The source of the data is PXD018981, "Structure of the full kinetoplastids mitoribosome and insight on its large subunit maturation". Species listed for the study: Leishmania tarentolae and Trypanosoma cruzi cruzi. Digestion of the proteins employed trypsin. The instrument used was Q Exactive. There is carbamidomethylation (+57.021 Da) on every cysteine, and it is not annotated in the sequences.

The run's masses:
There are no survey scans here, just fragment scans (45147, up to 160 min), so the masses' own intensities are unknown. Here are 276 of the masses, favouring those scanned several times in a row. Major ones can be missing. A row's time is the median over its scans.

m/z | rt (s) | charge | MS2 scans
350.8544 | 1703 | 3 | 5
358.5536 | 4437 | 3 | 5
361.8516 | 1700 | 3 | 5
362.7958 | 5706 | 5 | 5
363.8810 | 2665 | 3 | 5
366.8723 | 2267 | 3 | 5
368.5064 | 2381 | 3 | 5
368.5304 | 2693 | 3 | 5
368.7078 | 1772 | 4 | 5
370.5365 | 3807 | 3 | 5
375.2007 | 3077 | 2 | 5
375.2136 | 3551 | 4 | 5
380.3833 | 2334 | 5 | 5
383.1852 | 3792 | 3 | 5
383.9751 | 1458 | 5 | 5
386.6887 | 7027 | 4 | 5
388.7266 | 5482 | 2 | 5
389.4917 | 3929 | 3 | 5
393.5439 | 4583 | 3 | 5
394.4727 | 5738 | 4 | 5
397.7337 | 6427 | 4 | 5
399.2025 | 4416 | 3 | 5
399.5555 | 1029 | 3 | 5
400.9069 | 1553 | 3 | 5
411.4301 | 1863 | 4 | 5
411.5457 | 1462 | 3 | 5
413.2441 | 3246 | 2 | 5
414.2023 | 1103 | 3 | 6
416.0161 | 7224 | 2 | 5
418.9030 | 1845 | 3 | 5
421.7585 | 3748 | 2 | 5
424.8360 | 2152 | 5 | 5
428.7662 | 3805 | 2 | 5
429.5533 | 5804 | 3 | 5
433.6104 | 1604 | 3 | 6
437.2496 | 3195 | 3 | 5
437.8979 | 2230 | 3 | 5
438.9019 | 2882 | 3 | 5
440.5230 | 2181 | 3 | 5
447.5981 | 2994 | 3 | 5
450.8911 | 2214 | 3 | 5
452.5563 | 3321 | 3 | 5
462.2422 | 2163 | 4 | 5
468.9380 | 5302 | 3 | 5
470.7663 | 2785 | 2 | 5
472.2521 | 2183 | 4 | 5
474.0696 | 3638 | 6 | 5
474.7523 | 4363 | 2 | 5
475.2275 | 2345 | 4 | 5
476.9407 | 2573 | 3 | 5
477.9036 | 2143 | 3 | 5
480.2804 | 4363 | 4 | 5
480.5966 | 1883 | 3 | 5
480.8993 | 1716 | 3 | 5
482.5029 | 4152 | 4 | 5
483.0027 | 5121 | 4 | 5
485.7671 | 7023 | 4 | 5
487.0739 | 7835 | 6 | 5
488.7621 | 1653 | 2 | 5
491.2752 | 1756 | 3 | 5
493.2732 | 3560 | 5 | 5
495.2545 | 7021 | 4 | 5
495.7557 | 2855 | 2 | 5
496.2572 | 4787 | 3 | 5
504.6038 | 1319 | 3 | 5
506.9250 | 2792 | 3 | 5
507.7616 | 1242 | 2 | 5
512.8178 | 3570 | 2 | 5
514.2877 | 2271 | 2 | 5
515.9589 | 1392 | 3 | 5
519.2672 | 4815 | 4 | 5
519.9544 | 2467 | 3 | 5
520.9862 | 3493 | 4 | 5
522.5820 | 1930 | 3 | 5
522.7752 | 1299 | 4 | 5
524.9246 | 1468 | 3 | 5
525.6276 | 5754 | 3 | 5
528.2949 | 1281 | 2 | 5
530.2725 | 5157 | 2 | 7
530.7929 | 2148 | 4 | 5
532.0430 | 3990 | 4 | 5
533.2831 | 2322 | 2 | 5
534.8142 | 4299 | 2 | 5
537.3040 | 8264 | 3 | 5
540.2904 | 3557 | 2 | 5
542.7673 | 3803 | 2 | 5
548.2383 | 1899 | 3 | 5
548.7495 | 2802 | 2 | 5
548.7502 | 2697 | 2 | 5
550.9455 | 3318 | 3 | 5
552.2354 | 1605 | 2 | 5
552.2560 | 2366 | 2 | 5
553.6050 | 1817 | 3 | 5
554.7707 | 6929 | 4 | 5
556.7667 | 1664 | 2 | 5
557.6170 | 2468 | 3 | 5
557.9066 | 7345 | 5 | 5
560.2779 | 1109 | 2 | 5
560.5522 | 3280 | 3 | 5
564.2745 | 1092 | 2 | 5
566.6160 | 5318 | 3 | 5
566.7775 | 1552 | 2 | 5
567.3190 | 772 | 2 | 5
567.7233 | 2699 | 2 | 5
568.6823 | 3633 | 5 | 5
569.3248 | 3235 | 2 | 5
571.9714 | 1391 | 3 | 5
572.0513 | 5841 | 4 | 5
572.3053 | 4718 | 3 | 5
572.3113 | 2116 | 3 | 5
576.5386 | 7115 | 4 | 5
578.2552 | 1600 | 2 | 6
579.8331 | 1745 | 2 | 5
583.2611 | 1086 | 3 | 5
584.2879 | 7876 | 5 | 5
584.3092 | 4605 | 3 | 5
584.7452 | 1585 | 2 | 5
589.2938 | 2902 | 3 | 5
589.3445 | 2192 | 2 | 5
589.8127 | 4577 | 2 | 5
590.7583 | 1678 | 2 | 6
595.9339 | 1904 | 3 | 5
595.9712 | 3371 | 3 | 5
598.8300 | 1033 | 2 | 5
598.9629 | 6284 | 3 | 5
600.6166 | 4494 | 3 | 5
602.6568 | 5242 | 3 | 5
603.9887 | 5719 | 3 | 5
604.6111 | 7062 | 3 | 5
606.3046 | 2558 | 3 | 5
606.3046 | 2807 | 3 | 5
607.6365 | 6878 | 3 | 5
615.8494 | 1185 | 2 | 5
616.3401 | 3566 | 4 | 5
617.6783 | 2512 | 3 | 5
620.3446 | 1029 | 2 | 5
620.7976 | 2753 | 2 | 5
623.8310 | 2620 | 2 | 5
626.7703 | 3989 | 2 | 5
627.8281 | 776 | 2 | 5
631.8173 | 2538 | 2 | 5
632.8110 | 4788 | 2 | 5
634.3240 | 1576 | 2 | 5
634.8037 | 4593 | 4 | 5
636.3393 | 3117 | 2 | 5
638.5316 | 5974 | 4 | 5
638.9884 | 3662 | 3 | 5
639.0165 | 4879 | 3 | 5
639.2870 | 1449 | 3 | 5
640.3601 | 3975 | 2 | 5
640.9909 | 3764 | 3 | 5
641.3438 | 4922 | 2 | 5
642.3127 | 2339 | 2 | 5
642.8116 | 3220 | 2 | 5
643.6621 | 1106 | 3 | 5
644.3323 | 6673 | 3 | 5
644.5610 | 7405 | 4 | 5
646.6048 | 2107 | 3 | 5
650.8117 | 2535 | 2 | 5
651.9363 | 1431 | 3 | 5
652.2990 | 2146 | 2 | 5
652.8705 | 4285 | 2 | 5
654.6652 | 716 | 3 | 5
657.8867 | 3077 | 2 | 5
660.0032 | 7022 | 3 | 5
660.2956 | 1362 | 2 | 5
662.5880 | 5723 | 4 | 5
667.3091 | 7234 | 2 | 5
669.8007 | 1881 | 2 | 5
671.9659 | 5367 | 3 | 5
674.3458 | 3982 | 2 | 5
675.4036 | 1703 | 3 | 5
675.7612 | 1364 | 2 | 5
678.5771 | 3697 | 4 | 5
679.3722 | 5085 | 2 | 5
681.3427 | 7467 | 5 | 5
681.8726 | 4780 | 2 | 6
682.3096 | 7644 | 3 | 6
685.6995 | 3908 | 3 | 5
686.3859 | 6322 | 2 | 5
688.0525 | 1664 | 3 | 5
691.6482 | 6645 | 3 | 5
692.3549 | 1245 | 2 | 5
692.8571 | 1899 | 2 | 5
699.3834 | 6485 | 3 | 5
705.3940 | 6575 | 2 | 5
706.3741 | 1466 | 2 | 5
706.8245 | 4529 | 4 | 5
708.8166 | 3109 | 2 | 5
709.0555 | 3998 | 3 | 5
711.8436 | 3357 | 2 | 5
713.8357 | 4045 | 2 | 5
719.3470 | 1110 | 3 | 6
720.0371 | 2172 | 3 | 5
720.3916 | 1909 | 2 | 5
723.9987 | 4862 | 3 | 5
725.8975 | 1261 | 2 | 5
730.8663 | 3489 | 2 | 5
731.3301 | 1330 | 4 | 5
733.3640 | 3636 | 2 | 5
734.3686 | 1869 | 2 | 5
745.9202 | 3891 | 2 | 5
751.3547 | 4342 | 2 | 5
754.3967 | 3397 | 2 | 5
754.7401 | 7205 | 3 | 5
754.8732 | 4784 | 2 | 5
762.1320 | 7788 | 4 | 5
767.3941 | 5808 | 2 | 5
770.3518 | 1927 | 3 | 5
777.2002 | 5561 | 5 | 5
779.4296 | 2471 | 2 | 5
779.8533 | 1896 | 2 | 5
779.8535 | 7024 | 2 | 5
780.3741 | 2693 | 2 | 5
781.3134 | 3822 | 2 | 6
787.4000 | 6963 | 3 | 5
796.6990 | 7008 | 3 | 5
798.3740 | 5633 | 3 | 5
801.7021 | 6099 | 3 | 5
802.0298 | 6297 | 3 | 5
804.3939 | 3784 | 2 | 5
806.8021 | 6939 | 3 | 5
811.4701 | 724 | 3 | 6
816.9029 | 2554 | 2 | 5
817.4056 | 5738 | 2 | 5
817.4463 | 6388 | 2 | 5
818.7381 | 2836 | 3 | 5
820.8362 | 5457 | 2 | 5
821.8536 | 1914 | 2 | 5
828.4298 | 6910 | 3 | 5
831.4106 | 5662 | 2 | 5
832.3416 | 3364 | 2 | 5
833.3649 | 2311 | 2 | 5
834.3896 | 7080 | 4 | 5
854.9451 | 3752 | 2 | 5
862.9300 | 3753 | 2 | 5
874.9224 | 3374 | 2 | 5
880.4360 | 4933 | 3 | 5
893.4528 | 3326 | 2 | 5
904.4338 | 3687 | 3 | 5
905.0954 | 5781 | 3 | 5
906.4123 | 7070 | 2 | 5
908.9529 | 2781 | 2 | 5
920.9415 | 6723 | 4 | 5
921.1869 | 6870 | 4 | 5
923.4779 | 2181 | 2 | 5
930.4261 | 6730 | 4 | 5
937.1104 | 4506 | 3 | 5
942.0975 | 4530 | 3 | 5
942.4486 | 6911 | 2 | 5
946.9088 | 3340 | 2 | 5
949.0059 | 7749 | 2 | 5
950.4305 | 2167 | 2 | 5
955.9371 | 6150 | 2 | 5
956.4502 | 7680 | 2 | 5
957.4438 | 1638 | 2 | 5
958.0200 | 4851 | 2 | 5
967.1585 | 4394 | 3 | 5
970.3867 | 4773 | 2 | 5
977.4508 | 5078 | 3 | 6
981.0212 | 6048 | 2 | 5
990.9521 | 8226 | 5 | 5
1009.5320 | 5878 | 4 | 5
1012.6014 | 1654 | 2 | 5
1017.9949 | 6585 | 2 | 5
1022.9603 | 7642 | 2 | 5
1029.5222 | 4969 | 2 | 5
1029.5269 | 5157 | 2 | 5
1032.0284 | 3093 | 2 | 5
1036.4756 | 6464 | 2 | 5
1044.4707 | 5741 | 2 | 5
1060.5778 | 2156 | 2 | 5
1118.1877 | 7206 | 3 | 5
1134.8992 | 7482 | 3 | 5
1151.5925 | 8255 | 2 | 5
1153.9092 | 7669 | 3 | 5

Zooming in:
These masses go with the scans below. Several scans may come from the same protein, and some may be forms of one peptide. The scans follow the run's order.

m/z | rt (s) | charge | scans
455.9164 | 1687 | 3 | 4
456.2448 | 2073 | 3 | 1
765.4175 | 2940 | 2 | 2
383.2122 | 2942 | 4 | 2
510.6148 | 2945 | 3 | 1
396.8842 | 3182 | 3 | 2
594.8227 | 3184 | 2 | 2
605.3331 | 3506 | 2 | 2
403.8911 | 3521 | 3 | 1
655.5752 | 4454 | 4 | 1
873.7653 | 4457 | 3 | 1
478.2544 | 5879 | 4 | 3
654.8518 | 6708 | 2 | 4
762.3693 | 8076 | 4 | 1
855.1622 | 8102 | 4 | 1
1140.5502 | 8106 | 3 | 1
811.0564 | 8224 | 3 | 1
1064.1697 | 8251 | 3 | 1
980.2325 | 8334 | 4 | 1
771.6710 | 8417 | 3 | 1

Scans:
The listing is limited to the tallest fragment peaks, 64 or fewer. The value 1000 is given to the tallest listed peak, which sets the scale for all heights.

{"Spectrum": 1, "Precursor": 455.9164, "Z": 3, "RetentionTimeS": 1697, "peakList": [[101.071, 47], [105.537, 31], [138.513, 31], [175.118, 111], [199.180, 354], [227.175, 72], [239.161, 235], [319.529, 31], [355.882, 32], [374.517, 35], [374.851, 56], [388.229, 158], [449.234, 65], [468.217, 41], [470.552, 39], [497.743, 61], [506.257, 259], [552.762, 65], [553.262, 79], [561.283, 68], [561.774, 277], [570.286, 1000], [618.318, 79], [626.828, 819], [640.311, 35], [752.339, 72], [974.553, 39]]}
Best hit: LLQNTRHDVNR
Certainty: confident, 99%
Alternative assignments: none close
From: Uncharacterized protein (C3747_80g50, A0A2V2WNS3, Trypanosoma cruzi)
Peak annotations:
175.118 y1
388.229 y3
640.311 y5
449.234 y7^2
506.257 y8^2
570.286 y9^2
626.828 y10^2
227.175 b2
497.743 y8-17^2
561.283 y9-18^2
561.774 y9-17^2
618.318 y10-17^2
199.180 a2
101.071 imm(Q)

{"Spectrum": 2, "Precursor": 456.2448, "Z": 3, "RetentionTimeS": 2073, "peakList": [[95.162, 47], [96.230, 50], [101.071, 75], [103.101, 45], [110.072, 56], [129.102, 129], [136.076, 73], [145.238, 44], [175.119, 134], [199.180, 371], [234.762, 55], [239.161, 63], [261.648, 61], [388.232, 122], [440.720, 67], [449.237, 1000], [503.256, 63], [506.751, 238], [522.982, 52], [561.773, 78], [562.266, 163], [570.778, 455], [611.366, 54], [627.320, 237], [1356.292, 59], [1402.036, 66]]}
Against scan 1, this peptide measures about 0.99 Da heavier. Shared peaks include scan 1's y1, y3 and y7^2. Moved by the same mass, divided by the ion's charge: that scan's y8^2 to 506.751, y9^2 to 570.778, y10^2 to 627.320.
Best hit: LLQN(+0.98)TRHDVNR
Certainty: confident, 99%
Alternative assignments: none close
From: Uncharacterized protein (C3747_80g50, A0A2V2WNS3, Trypanosoma cruzi)
Peak annotations:
175.119 y1
388.232 y3
503.256 y4
449.237 y7^2
506.751 y8^2
570.778 y9^2
627.320 y10^2
440.720 y7-17^2
561.773 y9-18^2
562.266 y9-17^2
199.180 a2
101.071 imm(Q)
110.072 imm(H)

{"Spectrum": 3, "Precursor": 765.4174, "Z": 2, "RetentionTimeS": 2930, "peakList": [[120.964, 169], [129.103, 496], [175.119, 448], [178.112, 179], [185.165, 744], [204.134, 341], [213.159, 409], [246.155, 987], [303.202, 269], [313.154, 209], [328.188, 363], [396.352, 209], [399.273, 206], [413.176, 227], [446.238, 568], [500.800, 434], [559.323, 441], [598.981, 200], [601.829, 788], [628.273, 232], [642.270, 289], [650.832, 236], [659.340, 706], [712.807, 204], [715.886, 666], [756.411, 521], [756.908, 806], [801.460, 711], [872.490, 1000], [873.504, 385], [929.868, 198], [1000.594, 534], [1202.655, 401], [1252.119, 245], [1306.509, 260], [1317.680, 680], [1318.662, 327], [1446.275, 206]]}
Best hit: VLDSDKANKLAEAR
Certainty: confident, 99%
Alternative assignments: none close
From: Uncharacterized protein (C3747_80g50, A0A2V2WNS3, Trypanosoma cruzi)
Peak annotations:
175.119 y1
246.155 y2
446.238 y4
559.323 y5
801.460 y7
872.490 y8
1000.594 y9
500.800 y9^2
1202.655 y11
601.829 y11^2
1317.680 y12
659.340 y12^2
715.886 y13^2
213.159 b2
328.188 b3
650.832 y12-17^2
185.165 a2
756.411 prec-18^2
756.908 prec-17^2

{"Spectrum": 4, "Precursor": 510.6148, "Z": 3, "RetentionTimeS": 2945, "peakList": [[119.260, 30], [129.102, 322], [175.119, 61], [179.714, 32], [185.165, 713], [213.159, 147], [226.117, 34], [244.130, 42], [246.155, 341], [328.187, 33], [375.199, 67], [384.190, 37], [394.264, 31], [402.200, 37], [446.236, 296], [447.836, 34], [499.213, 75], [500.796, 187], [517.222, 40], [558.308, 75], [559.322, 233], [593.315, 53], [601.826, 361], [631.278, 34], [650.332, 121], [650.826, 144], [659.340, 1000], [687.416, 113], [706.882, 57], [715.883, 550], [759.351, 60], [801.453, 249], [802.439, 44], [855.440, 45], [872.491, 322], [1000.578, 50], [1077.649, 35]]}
The same neutral mass as scan 3, at another charge and at about the same time. The peaks in common include scan 3's y5, y7, y8, y9, y9^2, y11^2, y12^2 and y13^2.
Best hit: VLDSDKANKLAEAR
Certainty: confident, 99%
Alternative assignments: none close
From: Uncharacterized protein (C3747_80g50, A0A2V2WNS3, Trypanosoma cruzi)
Peak annotations:
175.119 y1
246.155 y2
375.199 y3
446.236 y4
559.322 y5
687.416 y6
801.453 y7
872.491 y8
1000.578 y9
500.796 y9^2
558.308 y10^2
601.826 y11^2
659.340 y12^2
715.883 y13^2
213.159 b2
328.187 b3
593.315 y11-17^2
650.332 y12-18^2
650.826 y12-17^2
706.882 y13-18^2
185.165 a2
244.130 DK internal
402.200 SDKA internal

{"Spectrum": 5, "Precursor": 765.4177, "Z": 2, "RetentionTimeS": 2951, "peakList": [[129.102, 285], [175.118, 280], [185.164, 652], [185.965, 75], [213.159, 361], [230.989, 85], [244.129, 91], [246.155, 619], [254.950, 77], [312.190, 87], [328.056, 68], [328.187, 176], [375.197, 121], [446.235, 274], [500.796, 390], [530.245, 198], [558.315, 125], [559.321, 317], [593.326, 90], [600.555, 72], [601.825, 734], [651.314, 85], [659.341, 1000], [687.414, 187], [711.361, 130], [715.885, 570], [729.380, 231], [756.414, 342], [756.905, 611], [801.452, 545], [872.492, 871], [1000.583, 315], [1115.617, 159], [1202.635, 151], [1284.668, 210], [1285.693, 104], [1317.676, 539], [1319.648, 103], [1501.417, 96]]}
The same precursor as scan 3 and at about the same time. The peaks in common include that scan's y8, y9, y9^2, y11, y11^2, y12, y12^2 and y13^2.
Best hit: VLDSDKANKLAEAR
Certainty: confident, 99%
Alternative assignments: none close
From: Uncharacterized protein (C3747_80g50, A0A2V2WNS3, Trypanosoma cruzi)
Peak annotations:
175.118 y1
246.155 y2
375.197 y3
446.235 y4
559.321 y5
687.414 y6
801.452 y7
872.492 y8
1000.583 y9
500.796 y9^2
1115.617 y10
558.315 y10^2
1202.635 y11
601.825 y11^2
1317.676 y12
659.341 y12^2
715.885 y13^2
213.159 b2
328.187 b3
530.245 b5
729.380 b7
1284.668 b12
711.361 b7-18
185.164 a2
756.414 prec-18^2
756.905 prec-17^2
244.129 DK internal

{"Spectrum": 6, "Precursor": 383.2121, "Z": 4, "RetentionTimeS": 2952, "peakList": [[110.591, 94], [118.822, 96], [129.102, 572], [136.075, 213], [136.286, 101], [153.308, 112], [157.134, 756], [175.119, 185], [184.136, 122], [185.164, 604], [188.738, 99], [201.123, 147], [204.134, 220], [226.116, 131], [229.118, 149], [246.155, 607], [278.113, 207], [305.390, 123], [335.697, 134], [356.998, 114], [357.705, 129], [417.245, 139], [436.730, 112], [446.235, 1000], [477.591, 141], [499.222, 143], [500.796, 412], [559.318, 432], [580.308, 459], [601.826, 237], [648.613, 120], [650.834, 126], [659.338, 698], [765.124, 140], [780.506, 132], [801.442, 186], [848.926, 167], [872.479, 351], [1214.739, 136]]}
The same neutral mass as scan 3, in a different charge state and at about the same time. Recurring here: that scan's y1, y2, y4, y5, y9^2, y11^2 and y12^2.
Best hit: VLDSDKANKLAEAR
Certainty: confident, 99%
Alternative assignments: none close
From: Uncharacterized protein (C3747_80g50, A0A2V2WNS3, Trypanosoma cruzi)
Peak annotations:
175.119 y1
246.155 y2
446.235 y4
559.318 y5
500.796 y9^2
601.826 y11^2
659.338 y12^2
477.591 y13^3
335.697 y6-17^2
650.834 y12-17^2
185.164 a2
201.123 LD-28 internal
229.118 LD internal

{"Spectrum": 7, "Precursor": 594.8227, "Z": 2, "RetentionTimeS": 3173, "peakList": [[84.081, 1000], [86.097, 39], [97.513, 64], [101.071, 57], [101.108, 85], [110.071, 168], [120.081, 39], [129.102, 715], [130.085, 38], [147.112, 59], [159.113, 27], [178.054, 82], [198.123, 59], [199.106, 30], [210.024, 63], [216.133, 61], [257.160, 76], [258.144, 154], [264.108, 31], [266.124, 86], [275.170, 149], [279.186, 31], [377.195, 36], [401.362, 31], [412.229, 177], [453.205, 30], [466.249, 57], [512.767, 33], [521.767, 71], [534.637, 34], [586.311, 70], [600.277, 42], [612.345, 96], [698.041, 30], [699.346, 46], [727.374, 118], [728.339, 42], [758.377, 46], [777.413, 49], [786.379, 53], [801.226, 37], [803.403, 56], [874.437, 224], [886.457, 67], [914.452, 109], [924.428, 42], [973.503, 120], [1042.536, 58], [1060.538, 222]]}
Best hit: KSVFDSLHQK
Certainty: confident, 99%
Alternative assignments: none close
From: Uncharacterized protein (C3747_80g50, A0A2V2WNS3, Trypanosoma cruzi)
Peak annotations:
147.112 y1
275.170 y2
412.229 y3
612.345 y5
727.374 y6
874.437 y7
973.503 y8
1060.538 y9
216.133 b2
777.413 b7
1042.536 b9
521.767 b9^2
129.102 y1-18
130.085 y1-17
257.160 y2-18
258.144 y2-17
198.123 b2-18
199.106 b2-17
512.767 b9-18^2
101.108 a1
586.311 prec-17^2
266.124 HQ internal
453.205 DSLH internal
84.081 imm(K-17)
86.097 imm(L/I)
101.071 imm(Q)
110.071 imm(H)
120.081 imm(F)

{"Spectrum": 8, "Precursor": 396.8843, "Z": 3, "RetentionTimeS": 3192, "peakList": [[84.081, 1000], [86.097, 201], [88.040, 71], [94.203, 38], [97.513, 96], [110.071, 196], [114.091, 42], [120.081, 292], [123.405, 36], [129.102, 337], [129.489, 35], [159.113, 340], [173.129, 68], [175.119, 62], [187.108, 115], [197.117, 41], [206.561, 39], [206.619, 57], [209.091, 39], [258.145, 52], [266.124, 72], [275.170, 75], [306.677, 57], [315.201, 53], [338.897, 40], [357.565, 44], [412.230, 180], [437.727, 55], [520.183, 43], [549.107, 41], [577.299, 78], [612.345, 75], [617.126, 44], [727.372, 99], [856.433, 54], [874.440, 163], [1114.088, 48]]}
Same neutral mass as scan 7, in a different charge state and at about the same time. Recurring here: scan 7's y2, y3, y5, y6 and y7.
Best hit: KSVFDSLHQK
Certainty: confident, 99%
Alternative assignments: none close
From: Uncharacterized protein (C3747_80g50, A0A2V2WNS3, Trypanosoma cruzi)
Peak annotations:
275.170 y2
412.230 y3
206.619 y3^2
612.345 y5
306.677 y5^2
727.372 y6
874.440 y7
437.727 y7^2
315.201 b3
577.299 b5
129.102 y1-18
258.145 y2-17
856.433 y7-18
84.081 imm(K-17)
86.097 imm(L/I)
88.040 imm(D)
110.071 imm(H)
120.081 imm(F)

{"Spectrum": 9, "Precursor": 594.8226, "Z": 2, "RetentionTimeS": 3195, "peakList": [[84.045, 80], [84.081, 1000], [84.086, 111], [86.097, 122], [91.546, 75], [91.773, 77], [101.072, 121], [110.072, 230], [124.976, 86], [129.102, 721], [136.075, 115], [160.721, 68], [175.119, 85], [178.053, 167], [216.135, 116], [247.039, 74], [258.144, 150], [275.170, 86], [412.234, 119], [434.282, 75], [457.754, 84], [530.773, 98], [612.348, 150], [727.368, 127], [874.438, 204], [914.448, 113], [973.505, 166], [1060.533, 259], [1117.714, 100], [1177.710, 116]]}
Same precursor as scan 7 and at about the same time. Recurring here: that scan's b2, y2, y3, y5, y6, y7, y8 and y9.
Best hit: KSVFDSLHQK
Certainty: confident, 99%
Alternative assignments: none close
From: Uncharacterized protein (C3747_80g50, A0A2V2WNS3, Trypanosoma cruzi)
Peak annotations:
275.170 y2
412.234 y3
612.348 y5
727.368 y6
874.438 y7
973.505 y8
1060.533 y9
530.773 y9^2
216.135 b2
129.102 y1-18
258.144 y2-17
84.045 imm(Q-17)
84.081 imm(K-17)
86.097 imm(L/I)
101.072 imm(Q)
110.072 imm(H)

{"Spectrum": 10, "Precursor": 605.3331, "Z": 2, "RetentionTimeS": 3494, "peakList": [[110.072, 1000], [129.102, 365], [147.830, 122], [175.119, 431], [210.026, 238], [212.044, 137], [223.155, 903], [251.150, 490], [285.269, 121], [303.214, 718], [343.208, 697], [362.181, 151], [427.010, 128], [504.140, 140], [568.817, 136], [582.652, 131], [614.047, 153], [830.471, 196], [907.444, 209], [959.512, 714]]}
Best hit: HIEDAILDKR
Certainty: probable, 90%
Alternative assignments: none close
From: Uncharacterized protein (C3747_80g50, A0A2V2WNS3, Trypanosoma cruzi)
Peak annotations:
175.119 y1
303.214 y2
830.471 y7
959.512 y8
251.150 b2
907.444 b8
362.181 b3-18
223.155 a2
110.072 imm(H)

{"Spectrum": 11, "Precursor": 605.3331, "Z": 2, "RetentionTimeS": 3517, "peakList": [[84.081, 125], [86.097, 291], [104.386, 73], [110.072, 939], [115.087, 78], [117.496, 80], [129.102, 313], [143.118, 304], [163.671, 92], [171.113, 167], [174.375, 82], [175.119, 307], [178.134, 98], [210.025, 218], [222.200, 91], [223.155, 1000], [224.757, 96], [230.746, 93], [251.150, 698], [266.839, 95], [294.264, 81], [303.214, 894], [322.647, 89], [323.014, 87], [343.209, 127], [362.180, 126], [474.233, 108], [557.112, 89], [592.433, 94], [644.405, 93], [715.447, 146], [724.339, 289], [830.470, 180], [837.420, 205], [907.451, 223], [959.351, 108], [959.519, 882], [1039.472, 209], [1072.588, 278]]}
Same precursor as scan 10 and at about the same time. The peaks in common include that scan's b2, b8, y1, y2, y7 and y8.
Best hit: HIEDAILDKR
Certainty: confident, 99%
Alternative assignments: none close
From: Uncharacterized protein (C3747_80g50, A0A2V2WNS3, Trypanosoma cruzi)
Peak annotations:
175.119 y1
303.214 y2
644.405 y5
715.447 y6
830.470 y7
959.519 y8
1072.588 y9
251.150 b2
907.451 b8
362.180 b3-18
223.155 a2
84.081 imm(K-17)
86.097 imm(L/I)
110.072 imm(H)

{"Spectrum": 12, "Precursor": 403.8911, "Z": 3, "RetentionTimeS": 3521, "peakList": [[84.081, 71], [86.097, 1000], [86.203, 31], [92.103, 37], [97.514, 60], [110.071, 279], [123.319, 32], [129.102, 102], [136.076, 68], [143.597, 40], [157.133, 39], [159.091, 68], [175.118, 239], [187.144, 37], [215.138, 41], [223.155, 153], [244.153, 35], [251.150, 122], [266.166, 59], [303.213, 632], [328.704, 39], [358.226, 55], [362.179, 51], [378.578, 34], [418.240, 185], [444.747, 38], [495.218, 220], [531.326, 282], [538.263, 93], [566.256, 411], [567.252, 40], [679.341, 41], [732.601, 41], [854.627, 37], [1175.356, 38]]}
Same neutral mass as scan 10, at another charge and at about the same time. Recurring here: scan 10's b2, y1 and y2.
Best hit: HIEDAILDKR
Certainty: confident, 99%
Alternative assignments: none close
From: Uncharacterized protein (C3747_80g50, A0A2V2WNS3, Trypanosoma cruzi)
Peak annotations:
175.118 y1
303.213 y2
418.240 y3
531.326 y4
266.166 y4^2
358.226 y6^2
251.150 b2
495.218 b4
566.256 b5
679.341 b6
143.597 y2-17^2
362.179 b3-18
223.155 a2
538.263 a5
84.081 imm(K-17)
86.097 imm(L/I)
110.071 imm(H)

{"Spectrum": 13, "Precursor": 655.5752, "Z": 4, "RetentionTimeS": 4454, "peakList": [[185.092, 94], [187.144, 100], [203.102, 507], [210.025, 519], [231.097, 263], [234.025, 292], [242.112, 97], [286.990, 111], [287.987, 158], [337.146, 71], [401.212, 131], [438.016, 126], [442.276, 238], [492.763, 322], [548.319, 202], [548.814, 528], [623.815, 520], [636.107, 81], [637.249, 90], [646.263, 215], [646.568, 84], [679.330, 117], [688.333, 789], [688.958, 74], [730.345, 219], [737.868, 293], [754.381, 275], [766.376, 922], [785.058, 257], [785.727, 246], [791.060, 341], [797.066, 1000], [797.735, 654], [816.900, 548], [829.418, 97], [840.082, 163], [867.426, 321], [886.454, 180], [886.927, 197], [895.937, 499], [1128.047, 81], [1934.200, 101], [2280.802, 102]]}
Best hit: TEQTRNVGTTGVEFDREQEPIGR
Certainty: confident, 99%
Alternative assignments: none close
From: Uncharacterized protein (C3747_80g50, A0A2V2WNS3, Trypanosoma cruzi)
Peak annotations:
442.276 y4
492.763 y8^2
623.815 y10^2
688.333 y11^2
737.868 y12^2
766.376 y13^2
816.900 y14^2
867.426 y15^2
895.937 y16^2
754.381 y20^3
797.066 y21^3
840.082 y22^3
231.097 b2
730.345 b6
829.418 b7
679.330 y11-18^2
886.927 y16-18^2
203.102 a2

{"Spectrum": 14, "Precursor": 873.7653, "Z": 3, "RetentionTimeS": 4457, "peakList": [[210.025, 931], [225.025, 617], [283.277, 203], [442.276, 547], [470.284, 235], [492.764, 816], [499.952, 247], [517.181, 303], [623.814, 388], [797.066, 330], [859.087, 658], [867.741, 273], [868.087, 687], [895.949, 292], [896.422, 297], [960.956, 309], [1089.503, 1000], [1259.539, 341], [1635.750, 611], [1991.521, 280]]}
Same neutral mass as scan 13, at another charge and at about the same time. Shared peaks include that scan's y4, y8^2, y10^2, y16^2 and y21^3.
Best hit: TEQTRNVGTTGVEFDREQEPIGR
Certainty: probable, 90%
Alternative assignments: none close
From: Uncharacterized protein (C3747_80g50, A0A2V2WNS3, Trypanosoma cruzi)
Peak annotations:
442.276 y4
492.764 y8^2
623.814 y10^2
895.949 y16^2
797.066 y21^3
1635.750 b15
896.422 b16^2
960.956 b17^2
1089.503 b19^2
868.087 prec-17^3

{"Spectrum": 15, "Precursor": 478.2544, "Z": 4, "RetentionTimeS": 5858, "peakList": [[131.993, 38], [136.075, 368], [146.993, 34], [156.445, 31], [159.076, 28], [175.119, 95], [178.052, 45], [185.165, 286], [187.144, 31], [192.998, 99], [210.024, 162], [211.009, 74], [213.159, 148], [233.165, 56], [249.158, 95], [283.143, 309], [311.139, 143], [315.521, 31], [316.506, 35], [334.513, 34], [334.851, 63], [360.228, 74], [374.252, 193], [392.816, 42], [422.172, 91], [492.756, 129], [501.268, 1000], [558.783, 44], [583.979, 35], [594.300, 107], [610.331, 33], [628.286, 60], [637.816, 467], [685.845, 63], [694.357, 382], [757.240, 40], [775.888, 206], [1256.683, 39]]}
Best hit: VLFYLSADPQRMDKAR
Certainty: confident, 99%
Alternative assignments: none close
From: Uncharacterized protein (C3747_80g50, A0A2V2WNS3, Trypanosoma cruzi)
Peak annotations:
175.119 y1
374.252 y3
501.268 y8^2
334.513 y8^3
558.783 y9^2
594.300 y10^2
637.816 y11^2
694.357 y12^2
775.888 y13^2
213.159 b2
360.228 b3
492.756 y8-17^2
685.845 y12-17^2
185.165 a2
159.076 SA internal
283.143 FY-28 internal
311.139 FY internal
628.286 PQRMD internal
136.075 imm(Y)

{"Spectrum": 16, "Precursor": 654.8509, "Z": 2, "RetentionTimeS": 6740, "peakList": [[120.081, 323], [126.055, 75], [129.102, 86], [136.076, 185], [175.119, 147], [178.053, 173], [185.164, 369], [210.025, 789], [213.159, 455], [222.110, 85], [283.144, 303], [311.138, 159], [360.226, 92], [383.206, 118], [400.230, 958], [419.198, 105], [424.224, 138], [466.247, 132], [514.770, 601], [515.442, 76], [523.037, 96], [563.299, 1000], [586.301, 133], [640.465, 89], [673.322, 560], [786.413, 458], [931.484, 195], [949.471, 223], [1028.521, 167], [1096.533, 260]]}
Relative to scan 15, the neutral mass is about 601.30 Da lighter. The peaks in common include scan 15's b2, b3 and y1.
Best hit: VLFYLSADPQR
Certainty: confident, 99%
Alternative assignments: none close
From: Uncharacterized protein (C3747_80g50, A0A2V2WNS3, Trypanosoma cruzi)
Peak annotations:
175.119 y1
400.230 y3
586.301 y5
673.322 y6
786.413 y7
949.471 y8
1096.533 y9
213.159 b2
360.226 b3
383.206 y3-17
185.164 a2
283.144 FY-28 internal
311.138 FY internal
424.224 LFY internal
120.081 imm(F)
136.076 imm(Y)

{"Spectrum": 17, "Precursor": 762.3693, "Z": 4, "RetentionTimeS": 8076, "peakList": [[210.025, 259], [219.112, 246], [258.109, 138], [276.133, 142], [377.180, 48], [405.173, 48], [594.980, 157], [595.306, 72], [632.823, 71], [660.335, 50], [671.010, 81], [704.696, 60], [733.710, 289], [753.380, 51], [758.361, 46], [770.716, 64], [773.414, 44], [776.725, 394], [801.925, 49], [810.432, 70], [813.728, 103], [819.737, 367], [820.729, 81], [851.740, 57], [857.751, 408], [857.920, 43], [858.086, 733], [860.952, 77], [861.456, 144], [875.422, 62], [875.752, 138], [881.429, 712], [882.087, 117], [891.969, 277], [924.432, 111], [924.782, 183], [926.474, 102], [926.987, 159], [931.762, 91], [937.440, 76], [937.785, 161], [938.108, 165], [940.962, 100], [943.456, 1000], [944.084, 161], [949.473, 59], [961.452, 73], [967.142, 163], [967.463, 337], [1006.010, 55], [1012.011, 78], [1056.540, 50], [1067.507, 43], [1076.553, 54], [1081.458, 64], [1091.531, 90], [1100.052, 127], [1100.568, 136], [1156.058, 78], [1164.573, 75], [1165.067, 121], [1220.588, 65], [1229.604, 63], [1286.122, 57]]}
Best hit: FAGEANEESTLDYLLENFGRRTEQTR
Certainty: confident, 99%
Alternative assignments: none close
From: Uncharacterized protein (C3747_80g50, A0A2V2WNS3, Trypanosoma cruzi)
Peak annotations:
632.823 y10^2
810.432 y13^2
891.969 y14^2
594.980 y14^3
949.473 y15^2
1006.010 y16^2
671.010 y16^3
1056.540 y17^2
704.696 y17^3
1100.052 y18^2
733.710 y18^3
1164.573 y19^2
776.725 y19^3
819.737 y20^3
1286.122 y21^2
857.751 y21^3
881.429 y22^3
943.456 y24^3
967.142 y25^3
219.112 b2
276.133 b3
405.173 b4
924.432 b24^3
801.925 y13-17^2
940.962 y15-17^2
1091.531 y18-17^2
1156.058 y19-17^2
1220.588 y20-17^2
377.180 a4
258.109 EQ internal
858.086 y21^3 M+1
1165.067 y19^2 M+1

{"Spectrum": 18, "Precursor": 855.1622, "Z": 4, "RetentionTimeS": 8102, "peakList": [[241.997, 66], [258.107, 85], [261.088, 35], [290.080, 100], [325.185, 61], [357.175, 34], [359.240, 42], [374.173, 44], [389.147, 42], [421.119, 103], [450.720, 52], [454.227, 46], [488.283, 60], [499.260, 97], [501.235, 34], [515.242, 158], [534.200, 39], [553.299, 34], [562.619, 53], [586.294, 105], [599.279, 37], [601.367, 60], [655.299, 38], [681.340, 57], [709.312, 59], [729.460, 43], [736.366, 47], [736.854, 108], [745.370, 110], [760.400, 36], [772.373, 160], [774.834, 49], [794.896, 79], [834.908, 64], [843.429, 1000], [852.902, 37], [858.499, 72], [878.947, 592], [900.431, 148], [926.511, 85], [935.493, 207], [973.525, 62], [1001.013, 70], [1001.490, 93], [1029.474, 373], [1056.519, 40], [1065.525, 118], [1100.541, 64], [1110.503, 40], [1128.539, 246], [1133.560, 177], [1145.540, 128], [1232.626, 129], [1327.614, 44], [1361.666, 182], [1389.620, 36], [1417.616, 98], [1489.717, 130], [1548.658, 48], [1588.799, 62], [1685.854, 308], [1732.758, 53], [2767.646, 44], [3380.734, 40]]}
Best hit: ARGVDSWQEVCEMLAPVQEVCDEKIEALR
Certainty: confident, 99%
Alternative assignments: none close
From: Uncharacterized protein (C3747_80g50, A0A2V2WNS3, Trypanosoma cruzi)
Peak annotations:
359.240 y3
488.283 y4
601.367 y5
729.460 y6
858.499 y7
973.525 y8
325.185 y8^3
1133.560 y9
1232.626 y10
1361.666 y11
681.340 y11^2
1489.717 y12
745.370 y12^2
1588.799 y13
794.896 y13^2
1685.854 y14
843.429 y14^2
562.619 y14^3
878.947 y15^2
935.493 y16^2
1001.013 y17^2
1065.525 y18^2
1145.540 y19^2
499.260 b5
586.294 b6
772.373 b7
900.431 b8
450.720 b8^2
1029.474 b9
515.242 b9^2
1128.539 b10
1417.616 b12
709.312 b12^2
1548.658 b13
774.834 b13^2
1732.758 b15
736.366 y12-18^2
736.854 y12-17^2
834.908 y14-17^2
1056.519 y18-18^2
1100.541 a10
1389.620 a12
258.107 QE internal
261.088 EM internal
290.080 CE internal
357.175 QEV internal
374.173 EML internal
389.147 DSW internal
421.119 CEM internal
454.227 PVQE internal
553.299 PVQEV internal

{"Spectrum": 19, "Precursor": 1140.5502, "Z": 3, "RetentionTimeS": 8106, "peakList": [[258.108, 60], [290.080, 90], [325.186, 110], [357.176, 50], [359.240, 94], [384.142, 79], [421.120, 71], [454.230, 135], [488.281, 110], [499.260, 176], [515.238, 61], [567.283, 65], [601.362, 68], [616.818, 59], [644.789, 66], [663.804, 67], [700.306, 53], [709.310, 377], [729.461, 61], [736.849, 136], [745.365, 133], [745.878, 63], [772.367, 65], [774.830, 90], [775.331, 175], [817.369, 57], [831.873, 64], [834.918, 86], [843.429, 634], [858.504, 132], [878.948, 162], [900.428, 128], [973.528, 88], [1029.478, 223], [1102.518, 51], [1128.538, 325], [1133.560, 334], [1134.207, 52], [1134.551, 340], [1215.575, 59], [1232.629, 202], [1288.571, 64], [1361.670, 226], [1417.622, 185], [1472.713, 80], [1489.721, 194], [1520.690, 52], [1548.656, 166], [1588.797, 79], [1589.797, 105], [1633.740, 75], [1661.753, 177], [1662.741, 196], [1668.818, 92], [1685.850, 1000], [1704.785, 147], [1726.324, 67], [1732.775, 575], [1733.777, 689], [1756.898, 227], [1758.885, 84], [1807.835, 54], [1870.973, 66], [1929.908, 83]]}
Best hit: ARGVDSWQEVCEMLAPVQEVCDEKIEALR as its M+2 isotope
Certainty: confident, 99%
Alternative assignments: none close
From: Uncharacterized protein (C3747_80g50, A0A2V2WNS3, Trypanosoma cruzi)
Peak annotations:
359.240 y3
488.281 y4
601.362 y5
729.461 y6
858.504 y7
973.528 y8
1133.560 y9
567.283 y9^2
1232.629 y10
616.818 y10^2
1361.670 y11
1489.721 y12
745.365 y12^2
1588.797 y13
1685.850 y14
843.429 y14^2
1756.898 y15
878.948 y15^2
499.260 b5
772.367 b7
900.428 b8
1029.478 b9
515.238 b9^2
1128.538 b10
1288.571 b11
644.789 b11^2
1417.622 b12
709.310 b12^2
1548.656 b13
774.830 b13^2
1661.753 b14
1732.775 b15
1472.713 y12-17
736.849 y12-17^2
1668.818 y14-17
834.918 y14-17^2
700.306 b12-18^2
1633.740 a14
1704.785 a15
1134.207 prec-17^3
258.108 QE internal
290.080 CE internal
325.186 PVQ internal
357.176 QEV internal
421.120 CEM internal
454.230 PVQE internal
775.331 b13^2 M+1
1134.551 prec-17^3 M+1
1589.797 y13 M+1
1733.777 b15 M+1

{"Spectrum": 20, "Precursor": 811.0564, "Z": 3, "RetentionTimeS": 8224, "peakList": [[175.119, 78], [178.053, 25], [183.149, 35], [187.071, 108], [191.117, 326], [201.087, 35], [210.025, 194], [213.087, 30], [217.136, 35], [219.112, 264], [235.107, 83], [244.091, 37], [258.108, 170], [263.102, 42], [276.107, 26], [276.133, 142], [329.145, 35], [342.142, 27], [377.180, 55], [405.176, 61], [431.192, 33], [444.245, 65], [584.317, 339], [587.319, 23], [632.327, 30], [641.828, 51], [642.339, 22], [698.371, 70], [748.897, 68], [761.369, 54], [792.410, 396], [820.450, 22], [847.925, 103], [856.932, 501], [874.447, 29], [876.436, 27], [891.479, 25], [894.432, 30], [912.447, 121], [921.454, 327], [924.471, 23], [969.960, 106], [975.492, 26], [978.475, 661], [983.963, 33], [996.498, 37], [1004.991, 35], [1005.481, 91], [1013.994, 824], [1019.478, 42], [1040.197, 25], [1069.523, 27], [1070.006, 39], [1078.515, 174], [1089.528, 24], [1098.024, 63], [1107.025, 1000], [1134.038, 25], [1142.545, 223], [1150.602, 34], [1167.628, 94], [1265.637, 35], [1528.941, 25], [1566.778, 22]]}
Compared with scan 17, the neutral mass is about 615.30 Da lighter. Recurring here: that scan's b2, b3 and b4. Shifted by that mass, divided by the ion's charge: that scan's y14^2 to 584.317 (y9^2 here), y15^2 to 641.828 (y10^2 here), y16^2 to 698.371 (y11^2 here), y17^2 to 748.897 (y12^2 here), y18^2 to 792.410 (y13^2 here).
Best hit: FAGEANEESTLDYLLENFGRR
Certainty: confident, 99%
Alternative assignments: none close
From: Uncharacterized protein (C3747_80g50, A0A2V2WNS3, Trypanosoma cruzi)
Peak annotations:
175.119 y1
891.479 y7
1167.628 y9
584.317 y9^2
641.828 y10^2
698.371 y11^2
748.897 y12^2
792.410 y13^2
856.932 y14^2
921.454 y15^2
978.475 y16^2
1013.994 y17^2
1078.515 y18^2
1107.025 y19^2
1142.545 y20^2
219.112 b2
276.133 b3
405.176 b4
632.327 y5-17
761.369 y6-17
874.447 y7-17
1150.602 y9-17
1566.778 y13-17
847.925 y14-18^2
912.447 y15-18^2
969.960 y16-17^2
1004.991 y17-18^2
1005.481 y17-17^2
1070.006 y18-17^2
1098.024 y19-18^2
1134.038 y20-17^2
191.117 a2
377.180 a4
187.071 GE internal
201.087 EA internal
244.091 NE internal
258.108 AGE internal
329.145 AGEA internal

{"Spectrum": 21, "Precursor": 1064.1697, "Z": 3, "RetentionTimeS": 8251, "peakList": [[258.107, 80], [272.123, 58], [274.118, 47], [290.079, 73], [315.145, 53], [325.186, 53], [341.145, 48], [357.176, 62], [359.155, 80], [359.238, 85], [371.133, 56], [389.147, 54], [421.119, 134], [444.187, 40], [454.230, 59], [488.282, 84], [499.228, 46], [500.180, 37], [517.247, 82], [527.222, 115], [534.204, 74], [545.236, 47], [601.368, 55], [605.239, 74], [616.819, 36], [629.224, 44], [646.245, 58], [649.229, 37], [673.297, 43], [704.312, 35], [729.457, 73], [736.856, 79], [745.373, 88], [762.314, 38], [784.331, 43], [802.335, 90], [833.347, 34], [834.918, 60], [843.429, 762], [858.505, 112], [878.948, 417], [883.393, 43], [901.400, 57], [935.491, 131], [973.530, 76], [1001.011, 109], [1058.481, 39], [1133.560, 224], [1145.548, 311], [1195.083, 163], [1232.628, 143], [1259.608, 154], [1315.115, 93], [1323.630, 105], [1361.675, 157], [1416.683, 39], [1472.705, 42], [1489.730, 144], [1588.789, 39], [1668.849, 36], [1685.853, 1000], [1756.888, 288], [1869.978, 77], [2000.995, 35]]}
Compared with scan 18, this peptide measures about 227.13 Da lighter. Shared peaks include that scan's y12^2, y13, y14, y14^2, y15^2, y16^2, y17^2 and y19^2. Shifted by that mass: that scan's b5 to 272.123 (b3 here), b6 to 359.155 (b4 here), b7 to 545.236 (b5 here), b8 to 673.297 (b6 here), b9 to 802.335 (b7 here).
Best hit: GVDSWQEVCEMLAPVQEVCDEKIEALR
Certainty: confident, 99%
Alternative assignments: none close
From: Uncharacterized protein (C3747_80g50, A0A2V2WNS3, Trypanosoma cruzi)
Peak annotations:
359.238 y3
488.282 y4
601.368 y5
729.457 y6
858.505 y7
973.530 y8
1133.560 y9
1232.628 y10
616.819 y10^2
1361.675 y11
1489.730 y12
745.373 y12^2
1588.789 y13
1685.853 y14
843.429 y14^2
1756.888 y15
878.948 y15^2
1869.978 y16
935.491 y16^2
2000.995 y17
1001.011 y17^2
1145.548 y19^2
1195.083 y20^2
1259.608 y21^2
1323.630 y22^2
1416.683 y23^2
272.123 b3
359.155 b4
545.236 b5
673.297 b6
802.335 b7
901.400 b8
1472.705 y12-17
736.856 y12-17^2
834.918 y14-17^2
1315.115 y22-17^2
341.145 b4-18
527.222 b5-18
784.331 b7-18
883.393 b8-18
1058.481 prec-17^3
258.107 QE internal
274.118 SW internal
290.079 CE internal
315.145 WQ internal
325.186 PVQ internal
357.176 QEV internal
371.133 DSW-18 internal
389.147 DSW internal
421.119 CEM internal
444.187 WQE internal
454.230 PVQE internal
534.204 CEML internal

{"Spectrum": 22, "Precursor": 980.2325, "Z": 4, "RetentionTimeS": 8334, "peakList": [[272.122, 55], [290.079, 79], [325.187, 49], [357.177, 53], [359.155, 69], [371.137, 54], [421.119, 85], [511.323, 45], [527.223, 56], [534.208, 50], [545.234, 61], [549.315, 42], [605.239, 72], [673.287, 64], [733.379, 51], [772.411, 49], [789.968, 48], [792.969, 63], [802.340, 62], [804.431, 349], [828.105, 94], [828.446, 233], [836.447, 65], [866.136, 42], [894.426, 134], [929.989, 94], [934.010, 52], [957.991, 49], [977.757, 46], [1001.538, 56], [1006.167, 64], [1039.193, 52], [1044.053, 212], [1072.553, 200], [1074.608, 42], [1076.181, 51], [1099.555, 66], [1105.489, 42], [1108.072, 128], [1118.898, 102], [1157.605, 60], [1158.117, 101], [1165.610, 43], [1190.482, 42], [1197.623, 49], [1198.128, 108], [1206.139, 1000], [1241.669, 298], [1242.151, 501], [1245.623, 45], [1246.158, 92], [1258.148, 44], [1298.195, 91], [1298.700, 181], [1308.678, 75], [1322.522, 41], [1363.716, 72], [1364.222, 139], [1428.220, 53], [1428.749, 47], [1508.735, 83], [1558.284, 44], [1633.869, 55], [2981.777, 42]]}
Best hit: GVDSWQEVCEMLAPVQEVCDEKIEALRLLQNTR as its M+2 isotope
Certainty: probable, 90%
Alternative assignments: none close
From: Uncharacterized protein (C3747_80g50, A0A2V2WNS3, Trypanosoma cruzi)
Peak annotations:
929.989 y15^2
1044.053 y17^2
1108.072 y18^2
1157.605 y19^2
1206.139 y20^2
804.431 y20^3
1241.669 y21^2
828.105 y21^3
1298.195 y22^2
1363.716 y23^2
1428.220 y24^2
272.122 b3
359.155 b4
545.234 b5
673.287 b6
802.340 b7
1190.482 b10
1099.555 y18-17^2
1197.623 y20-17^2
527.223 b5-18
290.079 CE internal
325.187 PVQ internal
357.177 QEV internal
421.119 CEM internal
828.446 y21^3 M+1
1158.117 y19^2 M+1
1198.128 y20-17^2 M+1
1298.700 y22^2 M+1
1364.222 y23^2 M+1

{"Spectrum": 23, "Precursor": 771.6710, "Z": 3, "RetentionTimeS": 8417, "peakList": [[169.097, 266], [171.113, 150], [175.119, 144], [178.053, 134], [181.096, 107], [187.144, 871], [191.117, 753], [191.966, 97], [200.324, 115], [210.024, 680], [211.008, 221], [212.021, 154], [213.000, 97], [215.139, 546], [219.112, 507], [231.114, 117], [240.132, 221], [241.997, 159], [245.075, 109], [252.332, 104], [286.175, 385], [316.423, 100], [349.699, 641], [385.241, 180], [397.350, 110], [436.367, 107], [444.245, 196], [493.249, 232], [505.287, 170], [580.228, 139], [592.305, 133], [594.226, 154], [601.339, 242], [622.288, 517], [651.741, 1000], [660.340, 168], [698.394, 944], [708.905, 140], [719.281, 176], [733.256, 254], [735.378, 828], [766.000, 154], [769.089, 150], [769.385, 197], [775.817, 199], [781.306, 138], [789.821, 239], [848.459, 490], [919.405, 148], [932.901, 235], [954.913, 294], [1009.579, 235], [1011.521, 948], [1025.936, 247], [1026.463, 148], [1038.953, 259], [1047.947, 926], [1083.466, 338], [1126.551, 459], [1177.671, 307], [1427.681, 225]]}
Compared with scan 20, this peptide measures about 118.16 Da lighter. Shared peaks include that scan's b2 and y1. Shifted by that mass, divided by the ion's charge: scan 20's y16^2 to 919.405 (y15^2 here), y17^2 to 954.913 (y16^2 here), y19^2 to 1047.947 (y18^2 here), y20^2 to 1083.466 (y19^2 here).
Best hit: FAGEANEESTLDYLLENFGR + a calcium ion in place of two protons (+37.947 Da) (site open)
Certainty: probable, 90%
Alternative assignments: none close
From: Uncharacterized protein (C3747_80g50, A0A2V2WNS3, Trypanosoma cruzi)
Peak annotations:
175.119 y1
493.249 y4
622.288 y5
735.378 y6
848.459 y7
1011.521 y8
1126.551 y9
919.405 y15^2
954.913 y16^2
1047.947 y18^2
1083.466 y19^2
219.112 b2
1038.953 y18-18^2
191.117 a2
766.000 prec-17^3

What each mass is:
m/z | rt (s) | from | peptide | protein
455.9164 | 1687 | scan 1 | LLQNTRHDVNR | Uncharacterized protein (A0A2V2WNS3)
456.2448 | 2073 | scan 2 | LLQN(+0.98)TRHDVNR | Uncharacterized protein (A0A2V2WNS3)
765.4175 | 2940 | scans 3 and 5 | VLDSDKANKLAEAR | Uncharacterized protein (A0A2V2WNS3)
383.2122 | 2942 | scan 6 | VLDSDKANKLAEAR | Uncharacterized protein (A0A2V2WNS3)
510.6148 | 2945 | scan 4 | VLDSDKANKLAEAR | Uncharacterized protein (A0A2V2WNS3)
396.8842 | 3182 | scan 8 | KSVFDSLHQK | Uncharacterized protein (A0A2V2WNS3)
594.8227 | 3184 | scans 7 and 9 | KSVFDSLHQK | Uncharacterized protein (A0A2V2WNS3)
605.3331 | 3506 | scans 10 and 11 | HIEDAILDKR | Uncharacterized protein (A0A2V2WNS3)
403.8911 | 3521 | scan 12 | HIEDAILDKR | Uncharacterized protein (A0A2V2WNS3)
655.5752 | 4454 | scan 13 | TEQTRNVGTTGVEFDREQEPIGR | Uncharacterized protein (A0A2V2WNS3)
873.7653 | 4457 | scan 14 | TEQTRNVGTTGVEFDREQEPIGR | Uncharacterized protein (A0A2V2WNS3)
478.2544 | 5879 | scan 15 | VLFYLSADPQRMDKAR | Uncharacterized protein (A0A2V2WNS3)
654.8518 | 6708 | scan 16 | VLFYLSADPQR | Uncharacterized protein (A0A2V2WNS3)
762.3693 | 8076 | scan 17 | FAGEANEESTLDYLLENFGRRTEQTR | Uncharacterized protein (A0A2V2WNS3)
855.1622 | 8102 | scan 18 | ARGVDSWQEVCEMLAPVQEVCDEKIEALR | Uncharacterized protein (A0A2V2WNS3)
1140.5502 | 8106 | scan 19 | ARGVDSWQEVCEMLAPVQEVCDEKIEALR as its M+2 isotope | Uncharacterized protein (A0A2V2WNS3)
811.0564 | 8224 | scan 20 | FAGEANEESTLDYLLENFGRR | Uncharacterized protein (A0A2V2WNS3)
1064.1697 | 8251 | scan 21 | GVDSWQEVCEMLAPVQEVCDEKIEALR | Uncharacterized protein (A0A2V2WNS3)
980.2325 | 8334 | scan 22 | GVDSWQEVCEMLAPVQEVCDEKIEALRLLQNTR as its M+2 isotope | Uncharacterized protein (A0A2V2WNS3)
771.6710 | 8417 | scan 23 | FAGEANEESTLDYLLENFGR plus a calcium ion in place of two protons (+37.947 Da), site not determined | Uncharacterized protein (A0A2V2WNS3)

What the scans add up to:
- Scans 1, 2, 3, 4, 5, 6, 7, 8, 9, 10, 11, 12, 13, 14, 15, 16, 17, 18, 19, 20, 21, 22 and 23: 13 peptides of Uncharacterized protein (C3747_80g50, A0A2V2WNS3, Trypanosoma cruzi). These scans cover residues 308-361, 430-439, 447-490, 496-509 and 520-529 of its 539 residues.